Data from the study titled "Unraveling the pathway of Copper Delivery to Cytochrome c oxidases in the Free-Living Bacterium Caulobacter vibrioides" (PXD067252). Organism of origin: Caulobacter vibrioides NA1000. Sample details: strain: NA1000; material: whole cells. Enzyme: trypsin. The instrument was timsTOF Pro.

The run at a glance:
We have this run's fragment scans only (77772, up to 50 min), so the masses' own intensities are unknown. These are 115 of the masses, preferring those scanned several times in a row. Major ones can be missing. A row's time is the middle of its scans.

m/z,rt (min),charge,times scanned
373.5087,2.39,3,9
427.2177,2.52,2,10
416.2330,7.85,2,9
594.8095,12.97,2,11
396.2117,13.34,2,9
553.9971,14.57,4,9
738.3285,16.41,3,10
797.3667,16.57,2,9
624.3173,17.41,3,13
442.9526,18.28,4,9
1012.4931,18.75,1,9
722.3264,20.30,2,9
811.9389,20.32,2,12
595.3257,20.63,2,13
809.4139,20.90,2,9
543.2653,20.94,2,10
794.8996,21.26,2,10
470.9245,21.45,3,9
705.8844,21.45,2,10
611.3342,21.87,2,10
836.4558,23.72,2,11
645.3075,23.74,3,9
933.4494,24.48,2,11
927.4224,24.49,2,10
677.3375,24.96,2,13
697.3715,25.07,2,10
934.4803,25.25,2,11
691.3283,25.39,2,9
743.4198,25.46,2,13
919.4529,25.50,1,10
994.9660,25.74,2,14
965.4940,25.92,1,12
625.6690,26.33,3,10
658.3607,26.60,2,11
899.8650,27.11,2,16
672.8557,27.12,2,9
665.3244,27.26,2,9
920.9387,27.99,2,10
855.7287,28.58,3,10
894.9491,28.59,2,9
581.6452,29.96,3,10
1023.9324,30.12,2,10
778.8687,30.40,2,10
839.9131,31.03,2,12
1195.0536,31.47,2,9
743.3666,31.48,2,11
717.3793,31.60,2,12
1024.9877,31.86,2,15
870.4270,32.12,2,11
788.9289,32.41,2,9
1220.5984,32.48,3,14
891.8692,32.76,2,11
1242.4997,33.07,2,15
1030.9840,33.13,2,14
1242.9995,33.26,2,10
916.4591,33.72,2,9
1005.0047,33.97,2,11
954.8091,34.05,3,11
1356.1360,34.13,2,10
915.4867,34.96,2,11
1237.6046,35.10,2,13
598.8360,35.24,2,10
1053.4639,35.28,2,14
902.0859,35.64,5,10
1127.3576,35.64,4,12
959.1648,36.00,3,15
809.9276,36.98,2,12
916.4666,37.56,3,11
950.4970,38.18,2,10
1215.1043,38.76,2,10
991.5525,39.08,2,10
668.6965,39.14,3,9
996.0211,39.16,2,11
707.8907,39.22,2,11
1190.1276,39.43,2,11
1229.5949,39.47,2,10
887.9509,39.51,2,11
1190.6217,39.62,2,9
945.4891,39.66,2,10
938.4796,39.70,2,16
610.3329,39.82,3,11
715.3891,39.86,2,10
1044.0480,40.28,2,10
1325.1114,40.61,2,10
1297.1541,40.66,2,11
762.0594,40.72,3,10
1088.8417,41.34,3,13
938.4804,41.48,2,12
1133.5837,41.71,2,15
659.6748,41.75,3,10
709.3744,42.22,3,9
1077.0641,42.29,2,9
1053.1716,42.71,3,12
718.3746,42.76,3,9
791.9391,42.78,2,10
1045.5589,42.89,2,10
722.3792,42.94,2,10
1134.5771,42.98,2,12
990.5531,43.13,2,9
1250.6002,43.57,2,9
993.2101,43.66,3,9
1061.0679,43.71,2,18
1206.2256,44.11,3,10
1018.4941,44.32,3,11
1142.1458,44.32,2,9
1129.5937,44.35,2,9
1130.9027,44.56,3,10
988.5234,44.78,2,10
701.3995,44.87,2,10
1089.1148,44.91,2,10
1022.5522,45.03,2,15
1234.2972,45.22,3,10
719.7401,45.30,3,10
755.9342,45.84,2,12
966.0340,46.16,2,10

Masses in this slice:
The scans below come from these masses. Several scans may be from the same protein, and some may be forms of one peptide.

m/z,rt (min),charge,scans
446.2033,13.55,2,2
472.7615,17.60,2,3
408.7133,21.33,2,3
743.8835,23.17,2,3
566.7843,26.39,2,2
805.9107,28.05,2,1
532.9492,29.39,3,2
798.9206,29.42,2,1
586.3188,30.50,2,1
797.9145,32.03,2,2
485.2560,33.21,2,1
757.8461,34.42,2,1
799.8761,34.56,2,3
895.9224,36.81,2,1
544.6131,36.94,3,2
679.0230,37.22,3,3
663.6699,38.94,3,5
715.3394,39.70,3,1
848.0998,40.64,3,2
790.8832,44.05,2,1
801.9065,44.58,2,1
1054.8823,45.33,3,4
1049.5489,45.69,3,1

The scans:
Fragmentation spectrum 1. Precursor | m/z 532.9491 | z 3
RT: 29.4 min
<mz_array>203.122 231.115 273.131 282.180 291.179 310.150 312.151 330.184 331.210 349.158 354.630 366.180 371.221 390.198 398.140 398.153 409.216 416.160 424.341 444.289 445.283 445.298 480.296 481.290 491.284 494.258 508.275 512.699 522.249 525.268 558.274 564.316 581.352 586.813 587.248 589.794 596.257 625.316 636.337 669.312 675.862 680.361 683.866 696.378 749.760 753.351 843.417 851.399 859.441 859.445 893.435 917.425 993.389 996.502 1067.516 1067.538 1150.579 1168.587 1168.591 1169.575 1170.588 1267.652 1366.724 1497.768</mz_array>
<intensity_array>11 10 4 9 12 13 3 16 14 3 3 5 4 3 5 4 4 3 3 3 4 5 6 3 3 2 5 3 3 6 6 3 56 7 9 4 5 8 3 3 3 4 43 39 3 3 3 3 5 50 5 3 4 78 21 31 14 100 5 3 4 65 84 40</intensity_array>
Peak annotations:
y10+: 1168.587
y12+: 1366.724
y8+: 996.502
y11+: 1267.652
y5+: 581.352
y12++: 683.866
y13+: 1497.768
y6+: 696.378
y9+: 1067.538
b3+: 330.184
y3+: 331.210
y10-H2O+: 1150.579
int(TAH): 310.150
y5++: 291.179
a2+: 203.122
b2+: 231.115
y9-H2O++: 525.268
int(DHL): 366.180
y7+: 859.441
int(VTAH): 409.216
y4+: 444.289
Plausible peptides:
- VMVVTAHYDHLGVR (firm, 99%)
Protein: Aminopeptidase (CCNA_02588, A0A0H3CB14)

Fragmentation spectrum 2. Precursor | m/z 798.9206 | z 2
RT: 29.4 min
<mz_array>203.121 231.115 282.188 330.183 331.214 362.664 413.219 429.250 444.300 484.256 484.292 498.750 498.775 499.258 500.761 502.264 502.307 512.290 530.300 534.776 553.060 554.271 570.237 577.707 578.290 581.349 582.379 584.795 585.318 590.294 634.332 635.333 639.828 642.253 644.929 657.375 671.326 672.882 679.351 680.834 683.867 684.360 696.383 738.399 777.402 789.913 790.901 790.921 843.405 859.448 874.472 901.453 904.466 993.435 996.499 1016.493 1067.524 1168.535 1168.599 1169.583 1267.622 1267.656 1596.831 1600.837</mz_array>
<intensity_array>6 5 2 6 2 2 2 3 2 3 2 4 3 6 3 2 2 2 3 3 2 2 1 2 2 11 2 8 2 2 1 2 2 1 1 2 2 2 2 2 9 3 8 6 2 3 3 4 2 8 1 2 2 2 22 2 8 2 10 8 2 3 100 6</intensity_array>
Same neutral mass as scan 1, in a different charge state and at about the same time. Shared peaks include that scan's y5+, y6+, y7+, y8+, y9+, y10+, y11+ and y12++.
Peak annotations:
prec+: 1596.831
y8+: 996.499
y5+: 581.349
y10+: 1168.599
y12++: 683.867
y6+: 696.383
y7+: 859.448
y9+: 1067.524
y10++: 584.795
a2+: 203.121
b3+: 330.183
b7+: 738.399
b2+: 231.115
y8++: 498.750
b4+: 429.250
prec-H2O++: 789.913
b5+: 530.300
y11+: 1267.656
y4+: 444.300
y6-NH3+: 679.351
b8+: 901.453
y3+: 331.214
b5-H2O+: 512.290
a5+: 502.307
b9+: 1016.493
y11++: 634.332
Plausible peptides:
- VMVVTAHYDHLGVR (firm, 99%)
Protein: Aminopeptidase (CCNA_02588, A0A0H3CB14)

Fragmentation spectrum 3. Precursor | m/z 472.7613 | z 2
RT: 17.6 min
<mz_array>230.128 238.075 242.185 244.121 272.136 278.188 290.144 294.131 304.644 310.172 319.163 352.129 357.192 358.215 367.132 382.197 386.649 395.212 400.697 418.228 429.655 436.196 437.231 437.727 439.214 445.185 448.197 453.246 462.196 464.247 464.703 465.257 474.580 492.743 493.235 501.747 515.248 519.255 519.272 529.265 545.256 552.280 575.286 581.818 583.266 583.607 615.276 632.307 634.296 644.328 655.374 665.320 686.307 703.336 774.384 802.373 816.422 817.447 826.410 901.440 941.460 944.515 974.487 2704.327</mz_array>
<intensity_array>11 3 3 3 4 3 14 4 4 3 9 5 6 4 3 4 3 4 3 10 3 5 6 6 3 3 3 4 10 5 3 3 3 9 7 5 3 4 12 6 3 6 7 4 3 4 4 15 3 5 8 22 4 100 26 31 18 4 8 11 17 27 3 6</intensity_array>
Peak annotations:
y7+: 703.336
prec+: 944.515
y8+: 816.422
y6+: 632.307
y2+: 290.144
y4+: 462.196
b7+: 655.374
y5+: 575.286
prec-NH3++: 464.247
y2-H2O+: 272.136
y7-NH3+: 686.307
y6-NH3+: 615.276
b2+: 242.185
Plausible peptides:
- KIAGLGDDR (firm, 99%)
Protein: Alanine--tRNA ligase (alaS, Q9A5C1)

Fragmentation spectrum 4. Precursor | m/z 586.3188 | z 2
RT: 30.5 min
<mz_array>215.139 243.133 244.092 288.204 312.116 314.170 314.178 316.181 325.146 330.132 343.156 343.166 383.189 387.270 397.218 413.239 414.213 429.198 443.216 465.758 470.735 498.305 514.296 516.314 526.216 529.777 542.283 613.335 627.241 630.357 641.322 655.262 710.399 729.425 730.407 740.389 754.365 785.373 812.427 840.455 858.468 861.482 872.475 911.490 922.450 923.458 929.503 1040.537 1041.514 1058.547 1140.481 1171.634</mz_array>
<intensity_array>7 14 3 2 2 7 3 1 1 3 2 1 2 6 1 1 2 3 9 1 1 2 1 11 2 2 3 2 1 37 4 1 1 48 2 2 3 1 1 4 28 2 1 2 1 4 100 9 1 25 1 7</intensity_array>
Peak annotations:
y8+: 929.503
y6+: 729.425
y5+: 630.357
y7+: 858.468
y9+: 1058.547
b2+: 243.133
y4+: 516.314
b4+: 443.216
y9-H2O+: 1040.537
a2+: 215.139
prec+: 1171.634
b3+: 314.170
y3+: 387.270
y7-H2O+: 840.455
int(EAEV): 429.198
b5+: 542.283
int(EAE): 330.132
int(NE): 244.092
y5-NH3+: 613.335
y8-H2O+: 911.490
y2+: 288.204
y4-H2O+: 498.305
y9++: 529.777
b7+: 785.373
y9-NH3+: 1041.514
Plausible peptides:
- IEAEVNEVIR (firm, 99%)
Protein: Alanine--tRNA ligase (alaS, Q9A5C1)

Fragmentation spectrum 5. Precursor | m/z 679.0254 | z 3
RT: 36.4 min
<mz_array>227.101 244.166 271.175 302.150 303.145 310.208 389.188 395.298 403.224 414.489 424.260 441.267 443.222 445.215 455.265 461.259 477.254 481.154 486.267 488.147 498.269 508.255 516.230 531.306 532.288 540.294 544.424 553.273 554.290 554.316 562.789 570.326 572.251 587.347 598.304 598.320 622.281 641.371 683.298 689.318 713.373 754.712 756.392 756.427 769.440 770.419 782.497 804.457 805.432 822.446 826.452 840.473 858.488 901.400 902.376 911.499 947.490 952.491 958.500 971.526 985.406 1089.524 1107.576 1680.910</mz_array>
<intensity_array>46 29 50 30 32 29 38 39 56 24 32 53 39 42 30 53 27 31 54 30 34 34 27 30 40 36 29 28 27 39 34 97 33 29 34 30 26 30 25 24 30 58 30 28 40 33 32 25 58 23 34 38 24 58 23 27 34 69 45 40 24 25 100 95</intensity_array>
Peak annotations:
y6+: 570.326
b9+: 952.491
b8+: 805.432
y10+: 840.473
b11++: 562.789
b12++: 598.304
y12-NH3++: 498.269
y17-H2O++: 770.419
y4-H2O+: 424.260
y7+: 641.371
y2+: 244.166
y11+: 911.499
y10-H2O+: 822.446
Plausible peptides:
- SPVGHVDIFATAAGAAGAPTPK (good, 90%)
Protein: Arylsulfatase family protein (CCNA_01230, A0A0H3C7G1)

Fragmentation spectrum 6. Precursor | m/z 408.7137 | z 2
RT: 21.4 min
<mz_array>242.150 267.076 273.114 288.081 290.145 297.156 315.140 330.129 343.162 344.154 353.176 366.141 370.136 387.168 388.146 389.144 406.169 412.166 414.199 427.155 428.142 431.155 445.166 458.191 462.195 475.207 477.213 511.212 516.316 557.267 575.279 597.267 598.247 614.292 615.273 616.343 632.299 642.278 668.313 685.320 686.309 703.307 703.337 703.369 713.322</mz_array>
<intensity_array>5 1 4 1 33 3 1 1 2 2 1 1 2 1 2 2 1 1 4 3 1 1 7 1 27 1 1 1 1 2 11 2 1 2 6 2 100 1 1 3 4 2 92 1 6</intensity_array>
Compared with scan 3, the neutral mass is about 128.10 Da lighter. The peaks in common include scan 3's y2+, y4+, y5+, y6+ and y7+.
Peak annotations:
y6+: 632.299
y7+: 703.337
y2+: 290.145
y4+: 462.195
y5+: 575.279
y4-NH3+: 445.166
y6-NH3+: 615.273
b3+: 242.150
y7-NH3+: 686.309
y7-H2O+: 685.320
y3-NH3+: 388.146
y5-H2O+: 557.267
y7-H2O++: 343.162
y6-H2O+: 614.292
int(GDD): 288.081
Plausible peptides:
- IAGLGDDR (firm, 99%)
Protein: Alanine--tRNA ligase (alaS, Q9A5C1)

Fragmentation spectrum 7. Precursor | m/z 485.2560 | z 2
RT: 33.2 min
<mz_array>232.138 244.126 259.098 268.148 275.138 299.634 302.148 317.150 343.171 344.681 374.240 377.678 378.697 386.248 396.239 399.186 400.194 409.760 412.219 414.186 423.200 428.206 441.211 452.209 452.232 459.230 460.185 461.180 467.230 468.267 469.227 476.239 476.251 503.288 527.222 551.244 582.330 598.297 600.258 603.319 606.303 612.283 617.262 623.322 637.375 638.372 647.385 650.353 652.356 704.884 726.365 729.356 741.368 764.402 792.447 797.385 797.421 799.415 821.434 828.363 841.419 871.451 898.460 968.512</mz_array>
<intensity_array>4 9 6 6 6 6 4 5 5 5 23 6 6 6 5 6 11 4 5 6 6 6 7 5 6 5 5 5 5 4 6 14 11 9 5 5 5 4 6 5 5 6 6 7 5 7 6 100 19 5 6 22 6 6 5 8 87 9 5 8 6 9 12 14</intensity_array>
Peak annotations:
y6+: 650.353
y7+: 797.421
y4+: 374.240
y8+: 898.460
prec-H2O++: 476.251
y5+: 503.288
b4+: 467.230
b3-H2O+: 302.148
Plausible peptides:
- ATFFEGGIK (firm, 99%)
Protein: Arylsulfatase family protein (CCNA_01230, A0A0H3C7G1)

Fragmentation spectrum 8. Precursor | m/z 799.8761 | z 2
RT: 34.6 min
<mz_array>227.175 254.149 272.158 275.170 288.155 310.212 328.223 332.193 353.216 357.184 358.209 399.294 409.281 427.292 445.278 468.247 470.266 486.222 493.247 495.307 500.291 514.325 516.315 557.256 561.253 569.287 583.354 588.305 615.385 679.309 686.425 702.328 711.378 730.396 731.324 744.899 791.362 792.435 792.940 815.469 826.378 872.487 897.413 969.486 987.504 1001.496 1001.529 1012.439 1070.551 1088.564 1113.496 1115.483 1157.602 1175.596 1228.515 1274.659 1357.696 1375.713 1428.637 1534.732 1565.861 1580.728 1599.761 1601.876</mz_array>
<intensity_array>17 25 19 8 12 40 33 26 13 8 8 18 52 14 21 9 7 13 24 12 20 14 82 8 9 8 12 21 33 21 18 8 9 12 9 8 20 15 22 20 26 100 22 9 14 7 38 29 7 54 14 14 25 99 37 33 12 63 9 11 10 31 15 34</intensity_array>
Peak annotations:
y11+: 1228.515
y9+: 1012.439
y7+: 826.378
b3-H2O+: 254.149
y4+: 493.247
y8+: 897.413
y6+: 679.309
prec-NH3++: 791.362
b3+: 272.158
y10+: 1113.496
b4-H2O+: 353.216
y13+: 1428.637
b5-H2O+: 468.247
b6-H2O+: 569.287
y10++: 557.256
y3-CH4SO+: 358.209
b7+: 702.328
y2+: 275.170
Plausible peptides:
- GLTVDTDAFDAAM[+15.9949]QK (firm, 99%)
Protein: Alanine--tRNA ligase (alaS, Q9A5C1)

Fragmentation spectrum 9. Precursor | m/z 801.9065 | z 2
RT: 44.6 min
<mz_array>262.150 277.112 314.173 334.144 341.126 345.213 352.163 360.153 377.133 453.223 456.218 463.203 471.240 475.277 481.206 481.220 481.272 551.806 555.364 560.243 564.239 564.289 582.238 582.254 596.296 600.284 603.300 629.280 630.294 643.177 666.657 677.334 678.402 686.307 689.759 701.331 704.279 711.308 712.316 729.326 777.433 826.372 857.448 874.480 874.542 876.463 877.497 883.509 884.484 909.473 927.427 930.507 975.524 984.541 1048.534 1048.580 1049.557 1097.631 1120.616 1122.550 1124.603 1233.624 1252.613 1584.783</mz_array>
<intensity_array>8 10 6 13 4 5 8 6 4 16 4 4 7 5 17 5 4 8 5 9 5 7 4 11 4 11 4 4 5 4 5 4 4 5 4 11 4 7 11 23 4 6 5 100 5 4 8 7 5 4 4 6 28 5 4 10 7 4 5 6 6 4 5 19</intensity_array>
Peak annotations:
y8+: 874.480
y9+: 975.524
b6+: 729.326
b4+: 481.206
a6+: 701.331
y2+: 262.150
b3+: 352.163
b6-H2O+: 711.308
b7+: 826.372
y8-NH3+: 857.448
b4-H2O+: 463.203
b8+: 927.427
y11-H2O+: 1233.624
y7+: 777.433
Plausible peptides:
- FGFEFTPTPVAFSR (firm, 99%)
Protein: Arylsulfatase family protein (CCNA_01230, A0A0H3C7G1)

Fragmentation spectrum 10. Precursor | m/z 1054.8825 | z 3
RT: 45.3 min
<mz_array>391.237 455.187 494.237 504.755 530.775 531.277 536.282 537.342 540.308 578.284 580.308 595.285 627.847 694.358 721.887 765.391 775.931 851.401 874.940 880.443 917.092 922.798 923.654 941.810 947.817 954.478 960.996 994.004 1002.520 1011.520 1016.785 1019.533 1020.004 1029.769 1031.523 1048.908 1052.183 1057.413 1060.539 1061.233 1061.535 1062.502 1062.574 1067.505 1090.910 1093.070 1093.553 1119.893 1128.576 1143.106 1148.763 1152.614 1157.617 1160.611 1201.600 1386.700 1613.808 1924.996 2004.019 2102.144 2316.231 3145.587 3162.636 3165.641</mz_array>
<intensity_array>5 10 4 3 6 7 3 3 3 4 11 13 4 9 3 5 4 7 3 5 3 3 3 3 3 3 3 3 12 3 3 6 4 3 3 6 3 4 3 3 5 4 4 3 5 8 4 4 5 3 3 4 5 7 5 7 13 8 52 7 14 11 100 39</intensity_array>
Peak annotations:
prec+: 3162.636
y18+: 2004.019
b6+: 595.285
b16+: 1613.808
y18++: 1002.520
b12++: 580.308
int(PQND): 455.187
y6+: 694.358
b21++: 1093.070
b19+: 1924.996
b27++: 1386.700
b11++ M+1: 531.277
b11++: 530.775
b20++: 1019.533
y7+: 765.391
y3+: 391.237
b5+: 494.237
b11+: 1060.539
y18-NH3++: 994.004
b19-NH3++: 954.478
Plausible peptides:
- ADHAVTPSAPLVPQNDPTLLFVNAGM[+15.9949]VPFK (good, 90%)
Protein: Alanine--tRNA ligase (alaS, Q9A5C1)

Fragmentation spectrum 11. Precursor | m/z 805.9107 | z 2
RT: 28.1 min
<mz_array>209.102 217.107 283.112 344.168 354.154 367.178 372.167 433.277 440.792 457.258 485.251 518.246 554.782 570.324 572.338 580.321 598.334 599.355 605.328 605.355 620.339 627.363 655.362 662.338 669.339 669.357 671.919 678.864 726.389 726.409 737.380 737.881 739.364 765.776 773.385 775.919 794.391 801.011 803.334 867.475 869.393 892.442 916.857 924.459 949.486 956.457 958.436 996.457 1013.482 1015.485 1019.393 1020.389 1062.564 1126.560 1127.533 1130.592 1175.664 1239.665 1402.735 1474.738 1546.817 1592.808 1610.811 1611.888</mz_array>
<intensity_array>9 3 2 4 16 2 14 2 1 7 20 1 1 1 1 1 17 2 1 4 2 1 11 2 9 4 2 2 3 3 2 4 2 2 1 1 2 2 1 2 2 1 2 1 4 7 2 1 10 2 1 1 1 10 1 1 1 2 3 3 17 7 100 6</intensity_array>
Peak annotations:
prec+: 1610.811
b4+: 485.251
b5+: 598.334
b3-H2O+: 354.154
b3+: 372.167
b6+: 655.362
y9+: 1013.482
y10+: 1126.560
b2+: 209.102
y8+: 956.457
a4+: 457.258
y5+: 669.357
y9-CH4SO+: 949.486
y5-CH4SO+: 605.355
a3+: 344.168
b7+: 726.389
y12+: 1402.735
y11++: 620.339
y11+: 1239.665
y13++: 737.380
a6+: 627.363
b9-H2O+: 924.459
y10-CH4SO+: 1062.564
b5-H2O+: 580.321
y9-NH3+: 996.457
y10-H2O++: 554.782
Plausible peptides:
- HAYLLGASEPLM[+15.9949]HR (firm, 99%)
Protein: Alanine--tRNA ligase (alaS, Q9A5C1)

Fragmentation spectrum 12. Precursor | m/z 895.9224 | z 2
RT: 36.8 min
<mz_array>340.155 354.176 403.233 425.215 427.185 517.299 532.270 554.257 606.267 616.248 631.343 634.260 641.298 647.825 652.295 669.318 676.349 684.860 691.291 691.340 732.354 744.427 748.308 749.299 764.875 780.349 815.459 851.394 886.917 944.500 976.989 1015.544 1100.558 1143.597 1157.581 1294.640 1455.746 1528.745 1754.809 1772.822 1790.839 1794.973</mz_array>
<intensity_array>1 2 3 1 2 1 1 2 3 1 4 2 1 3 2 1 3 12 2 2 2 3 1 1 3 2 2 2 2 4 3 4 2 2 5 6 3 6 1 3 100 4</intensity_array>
Peak annotations:
prec+: 1790.839
y14+: 1528.745
y12+: 1294.640
y11+: 1157.581
a5+: 606.267
y12++: 647.825
y3+: 403.233
y14++: 764.875
y10+: 1100.558
b5+: 634.260
b6+: 691.291
y13++: 691.340
y6+: 732.354
prec-H2O++: 886.917
y4+: 532.270
b7+: 748.308
b5-H2O+: 616.248
Plausible peptides:
- FDFSHGGPLTAEELDR (firm, 99%)
Protein: Alanine--tRNA ligase (alaS, Q9A5C1)

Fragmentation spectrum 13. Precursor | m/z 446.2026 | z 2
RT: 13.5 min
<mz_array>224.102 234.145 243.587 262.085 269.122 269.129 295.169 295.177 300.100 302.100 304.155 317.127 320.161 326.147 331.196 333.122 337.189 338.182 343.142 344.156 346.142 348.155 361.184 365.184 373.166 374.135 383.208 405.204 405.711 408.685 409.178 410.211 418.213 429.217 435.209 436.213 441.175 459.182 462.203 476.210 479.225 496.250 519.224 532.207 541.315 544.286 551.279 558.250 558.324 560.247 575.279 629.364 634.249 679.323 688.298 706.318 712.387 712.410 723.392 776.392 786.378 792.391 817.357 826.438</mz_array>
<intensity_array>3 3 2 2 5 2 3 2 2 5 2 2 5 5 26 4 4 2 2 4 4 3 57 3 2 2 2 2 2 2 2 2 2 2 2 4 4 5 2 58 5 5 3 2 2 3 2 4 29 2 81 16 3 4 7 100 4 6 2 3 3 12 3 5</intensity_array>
Peak annotations:
y6+: 706.318
y5+: 575.279
y4+: 476.210
y3+: 361.184
int(DGE): 302.100
y4-NH3+: 459.182
y3-NH3+: 344.156
int(MVD): 346.142
y5-NH3+: 558.250
y7-NH3+: 817.357
b3-NH3+: 300.100
y7-H2O++: 408.685
y7-NH3++: 409.178
b3+: 317.127
Plausible peptides:
- GQMVDGER (firm, 99%)
Protein: Alanine--tRNA ligase (alaS, Q9A5C1)

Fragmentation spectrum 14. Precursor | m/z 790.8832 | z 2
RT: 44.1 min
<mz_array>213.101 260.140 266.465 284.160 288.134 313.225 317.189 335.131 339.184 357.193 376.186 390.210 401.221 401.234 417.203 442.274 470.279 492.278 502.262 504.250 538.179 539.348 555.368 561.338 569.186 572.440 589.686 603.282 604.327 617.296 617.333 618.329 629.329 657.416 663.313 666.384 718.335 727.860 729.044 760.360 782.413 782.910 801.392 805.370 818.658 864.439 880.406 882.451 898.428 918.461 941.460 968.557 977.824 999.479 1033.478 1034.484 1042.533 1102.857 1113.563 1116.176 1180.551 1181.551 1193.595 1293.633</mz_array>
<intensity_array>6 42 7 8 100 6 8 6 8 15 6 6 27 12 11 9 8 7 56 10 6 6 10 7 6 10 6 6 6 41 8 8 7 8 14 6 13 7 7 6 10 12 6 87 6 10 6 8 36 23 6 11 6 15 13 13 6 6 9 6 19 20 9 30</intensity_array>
Peak annotations:
b2+: 288.134
y7+: 805.370
y4+: 502.262
a2+: 260.140
y5+: 617.296
y11+: 1293.633
b3+: 401.221
y8+: 918.461
y10+ M+1: 1181.551
y10+: 1180.551
b5+: 663.313
y9+ M+1: 1034.484
y6+: 718.335
y9+: 1033.478
int(LFD): 376.186
Plausible peptides:
- TWLFDLSTDPTER (firm, 99%)
Protein: Arylsulfatase family protein (CCNA_01230, A0A0H3C7G1)
Likely co-fragmented peptide: LGWLLTPPGEDLDR [z=2] - b3+ 357.193, b4+ 470.279, y8+ 898.428, y9+ 999.479

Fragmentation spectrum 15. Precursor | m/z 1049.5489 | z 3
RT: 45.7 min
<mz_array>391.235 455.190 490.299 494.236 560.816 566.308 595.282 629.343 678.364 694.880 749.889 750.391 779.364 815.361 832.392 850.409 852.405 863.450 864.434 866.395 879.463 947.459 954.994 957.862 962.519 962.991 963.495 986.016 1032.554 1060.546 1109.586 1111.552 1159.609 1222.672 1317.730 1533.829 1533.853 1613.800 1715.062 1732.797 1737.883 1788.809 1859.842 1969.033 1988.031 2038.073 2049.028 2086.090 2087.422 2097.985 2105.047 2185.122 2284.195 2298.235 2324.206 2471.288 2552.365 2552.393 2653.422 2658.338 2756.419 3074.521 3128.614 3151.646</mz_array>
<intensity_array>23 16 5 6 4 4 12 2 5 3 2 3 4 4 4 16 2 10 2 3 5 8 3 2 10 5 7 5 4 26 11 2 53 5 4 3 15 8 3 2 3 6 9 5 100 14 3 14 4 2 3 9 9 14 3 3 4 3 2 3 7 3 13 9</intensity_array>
Against scan 10, this peptide measures about 16.00 Da lighter. Recurring here: that scan's b5+, b6+, b11+, b16+ and y3+. Moved by the same mass: that scan's y6+ to 678.364, y18+ to 1988.031.
Peak annotations:
y18+: 1988.031
b12+: 1159.609
b11+: 1060.546
y3+: 391.235
b9+: 850.409
int(PQND): 455.190
y14+: 1533.853
b20+: 2038.073
b6+: 595.282
y10+: 1109.586
y9+: 962.519
y8+: 863.450
b21+: 2185.122
b22+: 2284.195
b16+: 1613.800
b10+: 947.459
b19++ M+1: 963.495
b27+: 2756.419
b5+: 494.236
y6+: 678.364
b19++: 962.991
y18-NH3++: 986.016
y11+: 1222.672
y4+: 490.299
y24+: 2552.365
a11+: 1032.554
b9-H2O+: 832.392
b8+: 779.364
b15++ M+1: 750.391
y25+: 2653.422
b15++: 749.889
Plausible peptides:
- ADHAVTPSAPLVPQNDPTLLFVNAGMVPFK (firm, 99%)
Protein: Alanine--tRNA ligase (alaS, Q9A5C1)

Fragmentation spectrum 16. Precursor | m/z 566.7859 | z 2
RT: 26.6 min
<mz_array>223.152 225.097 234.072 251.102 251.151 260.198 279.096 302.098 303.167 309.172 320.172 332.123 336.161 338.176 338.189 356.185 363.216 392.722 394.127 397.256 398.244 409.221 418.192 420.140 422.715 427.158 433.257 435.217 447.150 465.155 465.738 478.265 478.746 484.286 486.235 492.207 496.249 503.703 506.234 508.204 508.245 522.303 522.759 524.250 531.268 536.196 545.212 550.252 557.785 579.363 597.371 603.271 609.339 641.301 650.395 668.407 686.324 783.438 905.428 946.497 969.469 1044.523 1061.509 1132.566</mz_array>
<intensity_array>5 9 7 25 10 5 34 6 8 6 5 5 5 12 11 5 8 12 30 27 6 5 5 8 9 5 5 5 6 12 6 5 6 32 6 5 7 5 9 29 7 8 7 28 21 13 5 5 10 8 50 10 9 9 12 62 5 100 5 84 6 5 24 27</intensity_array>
Peak annotations:
y7+: 783.438
y8+: 946.497
y6+: 668.407
y5+: 597.371
int(DY): 279.096
y4+: 484.286
a5+: 508.204
y3+: 397.256
prec+: 1132.566
int(DY-CO): 251.102
y9+: 1061.509
y9++: 531.268
b5+: 536.196
b4+: 465.155
y6-H2O+: 650.395
int(HI): 251.151
prec-H2O++: 557.785
int(SH): 225.097
y5-H2O+: 579.363
y9-NH3++: 522.759
b4-H2O+: 447.150
y2+: 260.198
b3-H2O+: 332.123
int(ALSH): 409.221
Plausible peptides:
- ADYDALSHIK (firm, 99%)
Protein: Arylsulfatase family protein (CCNA_01230, A0A0H3C7G1)

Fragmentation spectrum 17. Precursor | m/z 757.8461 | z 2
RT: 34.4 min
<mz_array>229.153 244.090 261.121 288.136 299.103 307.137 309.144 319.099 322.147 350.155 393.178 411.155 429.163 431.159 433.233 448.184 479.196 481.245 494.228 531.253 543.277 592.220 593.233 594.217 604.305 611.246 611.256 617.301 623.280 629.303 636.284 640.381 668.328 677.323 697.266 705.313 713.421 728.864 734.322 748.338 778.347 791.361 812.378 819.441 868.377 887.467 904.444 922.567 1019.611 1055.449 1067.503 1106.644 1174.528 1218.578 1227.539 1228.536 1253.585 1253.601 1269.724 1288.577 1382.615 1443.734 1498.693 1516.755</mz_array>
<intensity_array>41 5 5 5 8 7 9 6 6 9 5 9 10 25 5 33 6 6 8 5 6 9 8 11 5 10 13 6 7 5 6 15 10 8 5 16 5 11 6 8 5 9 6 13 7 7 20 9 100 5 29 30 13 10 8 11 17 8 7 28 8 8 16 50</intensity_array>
Peak annotations:
y3+: 448.184
b9+: 1067.503
y3-NH3+: 431.159
b8+: 904.444
b10+: 1253.585
int(PSDEYI): 705.313
y4-NH3+: 594.217
int(PSDE): 429.163
y4+: 611.246
b7+: 791.361
b11+: 1382.615
y4-H2O+: 593.233
b5-H2O+: 481.245
int(YWE): 479.196
y2-H2O+: 244.090
Plausible peptides:
- AKPSDEYIYWEN (good, 90%)
Protein: Arylsulfatase family protein (CCNA_01230, A0A0H3C7G1)

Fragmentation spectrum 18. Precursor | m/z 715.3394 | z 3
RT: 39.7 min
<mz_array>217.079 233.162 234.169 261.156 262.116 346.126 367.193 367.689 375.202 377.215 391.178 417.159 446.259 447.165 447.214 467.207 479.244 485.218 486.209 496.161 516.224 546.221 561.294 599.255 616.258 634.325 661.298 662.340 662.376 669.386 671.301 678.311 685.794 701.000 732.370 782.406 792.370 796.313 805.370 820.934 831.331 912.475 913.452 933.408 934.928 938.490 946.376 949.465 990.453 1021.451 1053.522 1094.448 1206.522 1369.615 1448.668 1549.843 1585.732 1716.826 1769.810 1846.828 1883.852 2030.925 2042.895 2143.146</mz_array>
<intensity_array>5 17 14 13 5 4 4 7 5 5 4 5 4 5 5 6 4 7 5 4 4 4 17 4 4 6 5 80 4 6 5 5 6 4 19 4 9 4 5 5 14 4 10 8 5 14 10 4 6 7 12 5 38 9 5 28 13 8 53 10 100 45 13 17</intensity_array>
Peak annotations:
y16+: 1883.852
y6+: 662.340
y15+: 1769.810
y17+: 2030.925
b10+: 1206.522
a2+: 233.162
y5+: 561.294
y8+: 938.490
y13+: 1585.732
b2+: 261.156
y9+: 1053.522
b11+: 1369.615
b13++: 792.370
y16-H2O++: 933.408
int(PSHY): 485.218
b8+: 990.453
y12+: 1448.668
b3+: 375.202
y4+: 446.259
int(PSHYM): 616.258
int(TDE): 346.126
Plausible peptides:
- LFNPSHYMTDYLTDEAVK (firm, 99%)
Protein: Arylsulfatase family protein (CCNA_01230, A0A0H3C7G1)

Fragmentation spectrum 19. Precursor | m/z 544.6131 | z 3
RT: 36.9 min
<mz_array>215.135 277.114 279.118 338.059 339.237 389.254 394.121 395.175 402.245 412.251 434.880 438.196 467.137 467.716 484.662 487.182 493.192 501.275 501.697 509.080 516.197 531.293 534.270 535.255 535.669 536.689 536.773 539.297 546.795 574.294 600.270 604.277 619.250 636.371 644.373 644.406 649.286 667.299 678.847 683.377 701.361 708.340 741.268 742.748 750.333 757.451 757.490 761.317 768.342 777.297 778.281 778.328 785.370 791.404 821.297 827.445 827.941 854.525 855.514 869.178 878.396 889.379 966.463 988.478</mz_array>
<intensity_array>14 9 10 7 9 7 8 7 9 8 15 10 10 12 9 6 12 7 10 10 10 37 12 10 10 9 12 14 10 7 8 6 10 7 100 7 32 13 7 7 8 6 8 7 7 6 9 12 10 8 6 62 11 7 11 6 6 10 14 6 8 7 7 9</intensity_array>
Peak annotations:
y5+: 644.373
b6+: 778.328
y4+: 531.293
b5+: 649.286
b6-NH3+: 761.317
y7+: 854.525
b7++: 438.196
b8+: 988.478
y3+: 402.245
a6+: 750.333
y11-H2O++: 678.847
y6+: 757.451
Plausible peptides:
- KEEDFEPLIEINR (firm, 99%)
Protein: Protein FlaF (flaF, P21295)

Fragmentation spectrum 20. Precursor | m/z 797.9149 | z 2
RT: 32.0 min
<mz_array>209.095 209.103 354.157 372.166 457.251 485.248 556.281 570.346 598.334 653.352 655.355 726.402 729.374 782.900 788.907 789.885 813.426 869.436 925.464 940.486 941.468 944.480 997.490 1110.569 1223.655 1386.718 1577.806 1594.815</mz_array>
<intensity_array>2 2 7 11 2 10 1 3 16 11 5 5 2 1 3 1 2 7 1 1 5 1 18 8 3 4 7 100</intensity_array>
Relative to scan 11, this peptide measures about 15.99 Da lighter. Shared peaks include scan 11's b2+, b3+, b4+, b5+, b6+ and b7+. Moved by the same mass: that scan's y5+ to 653.352, y9+ to 997.490, y10+ to 1110.569, y11+ to 1223.655, y12+ to 1386.718.
Peak annotations:
prec+: 1594.815
y9+: 997.490
b5+: 598.334
b3+: 372.166
y5+: 653.352
b4+: 485.248
y10+: 1110.569
b3-H2O+: 354.157
y7+: 869.436
b7+: 726.402
b6+: 655.355
y12+: 1386.718
y11+: 1223.655
prec-H2O++: 788.907
b8+: 813.426
b2+: 209.103
y13++: 729.374
Plausible peptides:
- HAYLLGASEPLMHR (firm, 99%)
Protein: Alanine--tRNA ligase (alaS, Q9A5C1)

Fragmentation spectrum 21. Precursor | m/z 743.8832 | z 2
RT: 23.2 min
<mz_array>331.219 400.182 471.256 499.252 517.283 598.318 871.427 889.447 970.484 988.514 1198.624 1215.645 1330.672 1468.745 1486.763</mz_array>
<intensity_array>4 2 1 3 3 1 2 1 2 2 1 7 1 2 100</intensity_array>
Peak annotations:
prec+: 1486.763
y11+: 1215.645
y2+: 331.219
b5+: 499.252
y4+: 517.283
b4+: 400.182
b10+: 970.484
y9+: 988.514
b6+: 598.318
y12+: 1330.672
y8+: 889.447
y11-NH3+: 1198.624
a5+: 471.256
Plausible peptides:
- VGDQVVASVDADRR (firm, 99%)
Protein: Alanine--tRNA ligase (alaS, Q9A5C1)

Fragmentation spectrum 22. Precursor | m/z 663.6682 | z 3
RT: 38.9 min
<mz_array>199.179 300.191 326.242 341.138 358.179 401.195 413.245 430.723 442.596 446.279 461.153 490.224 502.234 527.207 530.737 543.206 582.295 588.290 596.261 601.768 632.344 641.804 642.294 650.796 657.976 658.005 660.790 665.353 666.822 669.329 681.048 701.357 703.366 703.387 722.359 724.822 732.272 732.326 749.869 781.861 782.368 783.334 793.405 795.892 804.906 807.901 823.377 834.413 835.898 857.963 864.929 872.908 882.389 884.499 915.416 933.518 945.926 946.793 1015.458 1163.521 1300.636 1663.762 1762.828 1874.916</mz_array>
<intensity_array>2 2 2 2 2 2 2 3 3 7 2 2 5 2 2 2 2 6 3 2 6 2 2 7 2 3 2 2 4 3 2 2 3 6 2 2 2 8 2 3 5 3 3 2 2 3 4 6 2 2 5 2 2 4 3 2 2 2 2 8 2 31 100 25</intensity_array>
Peak annotations:
y15+: 1762.828
y14+: 1663.762
y12++: 732.326
y10+: 1163.521
y11++: 650.796
y3+: 446.279
y6+: 703.387
y5+: 632.344
y13++ M+1: 782.368
y14-H2O++: 823.377
y13++: 781.861
prec-NH3+++: 658.005
int(VTV): 300.191
a2+: 199.179
b3+: 326.242
y15-H2O++: 872.908
int(TDDE): 461.153
Plausible peptides:
- LLVTVYHTDDEAADLWK (firm, 99%)
Protein: Alanine--tRNA ligase (alaS, Q9A5C1)

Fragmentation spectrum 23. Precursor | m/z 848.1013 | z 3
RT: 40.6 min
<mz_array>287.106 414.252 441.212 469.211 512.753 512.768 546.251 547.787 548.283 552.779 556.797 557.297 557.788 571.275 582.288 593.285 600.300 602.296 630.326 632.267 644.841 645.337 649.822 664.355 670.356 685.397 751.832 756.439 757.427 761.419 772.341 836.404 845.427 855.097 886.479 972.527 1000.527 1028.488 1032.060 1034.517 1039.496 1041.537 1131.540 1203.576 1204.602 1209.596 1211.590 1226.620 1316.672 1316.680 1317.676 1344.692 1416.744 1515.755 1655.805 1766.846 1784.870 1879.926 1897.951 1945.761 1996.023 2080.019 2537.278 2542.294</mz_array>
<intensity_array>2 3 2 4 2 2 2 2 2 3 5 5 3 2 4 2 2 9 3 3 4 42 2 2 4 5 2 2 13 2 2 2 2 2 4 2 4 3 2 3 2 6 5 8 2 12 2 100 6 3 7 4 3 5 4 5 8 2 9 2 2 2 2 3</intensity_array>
Peak annotations:
y10+: 1226.620
y5+: 645.337
y10-NH3+: 1209.596
b11++: 602.296
b17+: 1897.951
b16+: 1784.870
b11+: 1203.576
b12+ M+1: 1317.676
b12+: 1316.672
b6+: 685.397
b16-H2O+: 1766.846
y8+: 1000.527
int(PENQL): 582.288
y11++: 670.356
y7+: 886.479
prec+: 2542.294
b3+: 414.252
b17-H2O+: 1879.926
b12-H2O++: 649.822
b11-H2O++: 593.285
b7+: 756.439
y4+: 548.283
b9+: 972.527
Plausible peptides:
- KVWSALATDC[+57.0215]ALPENQLPMELR (firm, 99%)
Protein: Protein FlaF (flaF, P21295)

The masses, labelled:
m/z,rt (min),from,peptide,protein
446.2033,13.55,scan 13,GQMVDGER,alaS
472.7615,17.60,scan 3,KIAGLGDDR,alaS
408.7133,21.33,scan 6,IAGLGDDR,alaS
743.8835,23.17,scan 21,VGDQVVASVDADRR,alaS
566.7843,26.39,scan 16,ADYDALSHIK,Arylsulfatase family protein (A0A0H3C7G1)
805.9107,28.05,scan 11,HAYLLGASEPLM[+15.9949]HR,alaS
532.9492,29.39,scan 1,VMVVTAHYDHLGVR,Aminopeptidase (A0A0H3CB14)
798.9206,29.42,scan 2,VMVVTAHYDHLGVR,Aminopeptidase (A0A0H3CB14)
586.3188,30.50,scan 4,IEAEVNEVIR,alaS
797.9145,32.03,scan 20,HAYLLGASEPLMHR,alaS
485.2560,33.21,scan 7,ATFFEGGIK,Arylsulfatase family protein (A0A0H3C7G1)
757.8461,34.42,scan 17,AKPSDEYIYWEN,Arylsulfatase family protein (A0A0H3C7G1)
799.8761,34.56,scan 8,GLTVDTDAFDAAM[+15.9949]QK,alaS
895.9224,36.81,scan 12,FDFSHGGPLTAEELDR,alaS
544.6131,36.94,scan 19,KEEDFEPLIEINR,flaF
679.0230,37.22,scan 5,SPVGHVDIFATAAGAAGAPTPK,Arylsulfatase family protein (A0A0H3C7G1)
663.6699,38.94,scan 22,LLVTVYHTDDEAADLWK,alaS
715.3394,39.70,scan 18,LFNPSHYMTDYLTDEAVK,Arylsulfatase family protein (A0A0H3C7G1)
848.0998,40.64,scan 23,KVWSALATDC[+57.0215]ALPENQLPMELR,flaF
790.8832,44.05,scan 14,TWLFDLSTDPTER,Arylsulfatase family protein (A0A0H3C7G1)
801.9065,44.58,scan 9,FGFEFTPTPVAFSR,Arylsulfatase family protein (A0A0H3C7G1)
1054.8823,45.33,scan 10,ADHAVTPSAPLVPQNDPTLLFVNAGM[+15.9949]VPFK,alaS
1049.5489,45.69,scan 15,ADHAVTPSAPLVPQNDPTLLFVNAGMVPFK,alaS

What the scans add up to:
- Scans 3, 4, 6, 8, 10, 11, 12, 13, 15, 20, 21 and 22: 10 peptides of Alanine--tRNA ligase (alaS, Q9A5C1). These scans cover residues 18-47, 125-150, 312-325, 410-424, 543-556, 585-592 and 595-620 of its 880 residues.
- Scans 5, 7, 9, 14, 16, 17 and 18: 7 peptides of Arylsulfatase family protein (CCNA_01230, A0A0H3C7G1). These scans cover residues 131-144, 265-282, 310-319, 381-389, 408-429, 480-492 and 540-551 of its 551 residues.
- Scans 19 and 23: 2 peptides of Protein FlaF (flaF, P21295). These scans cover residues 36-57 and 77-89 of its 102 residues.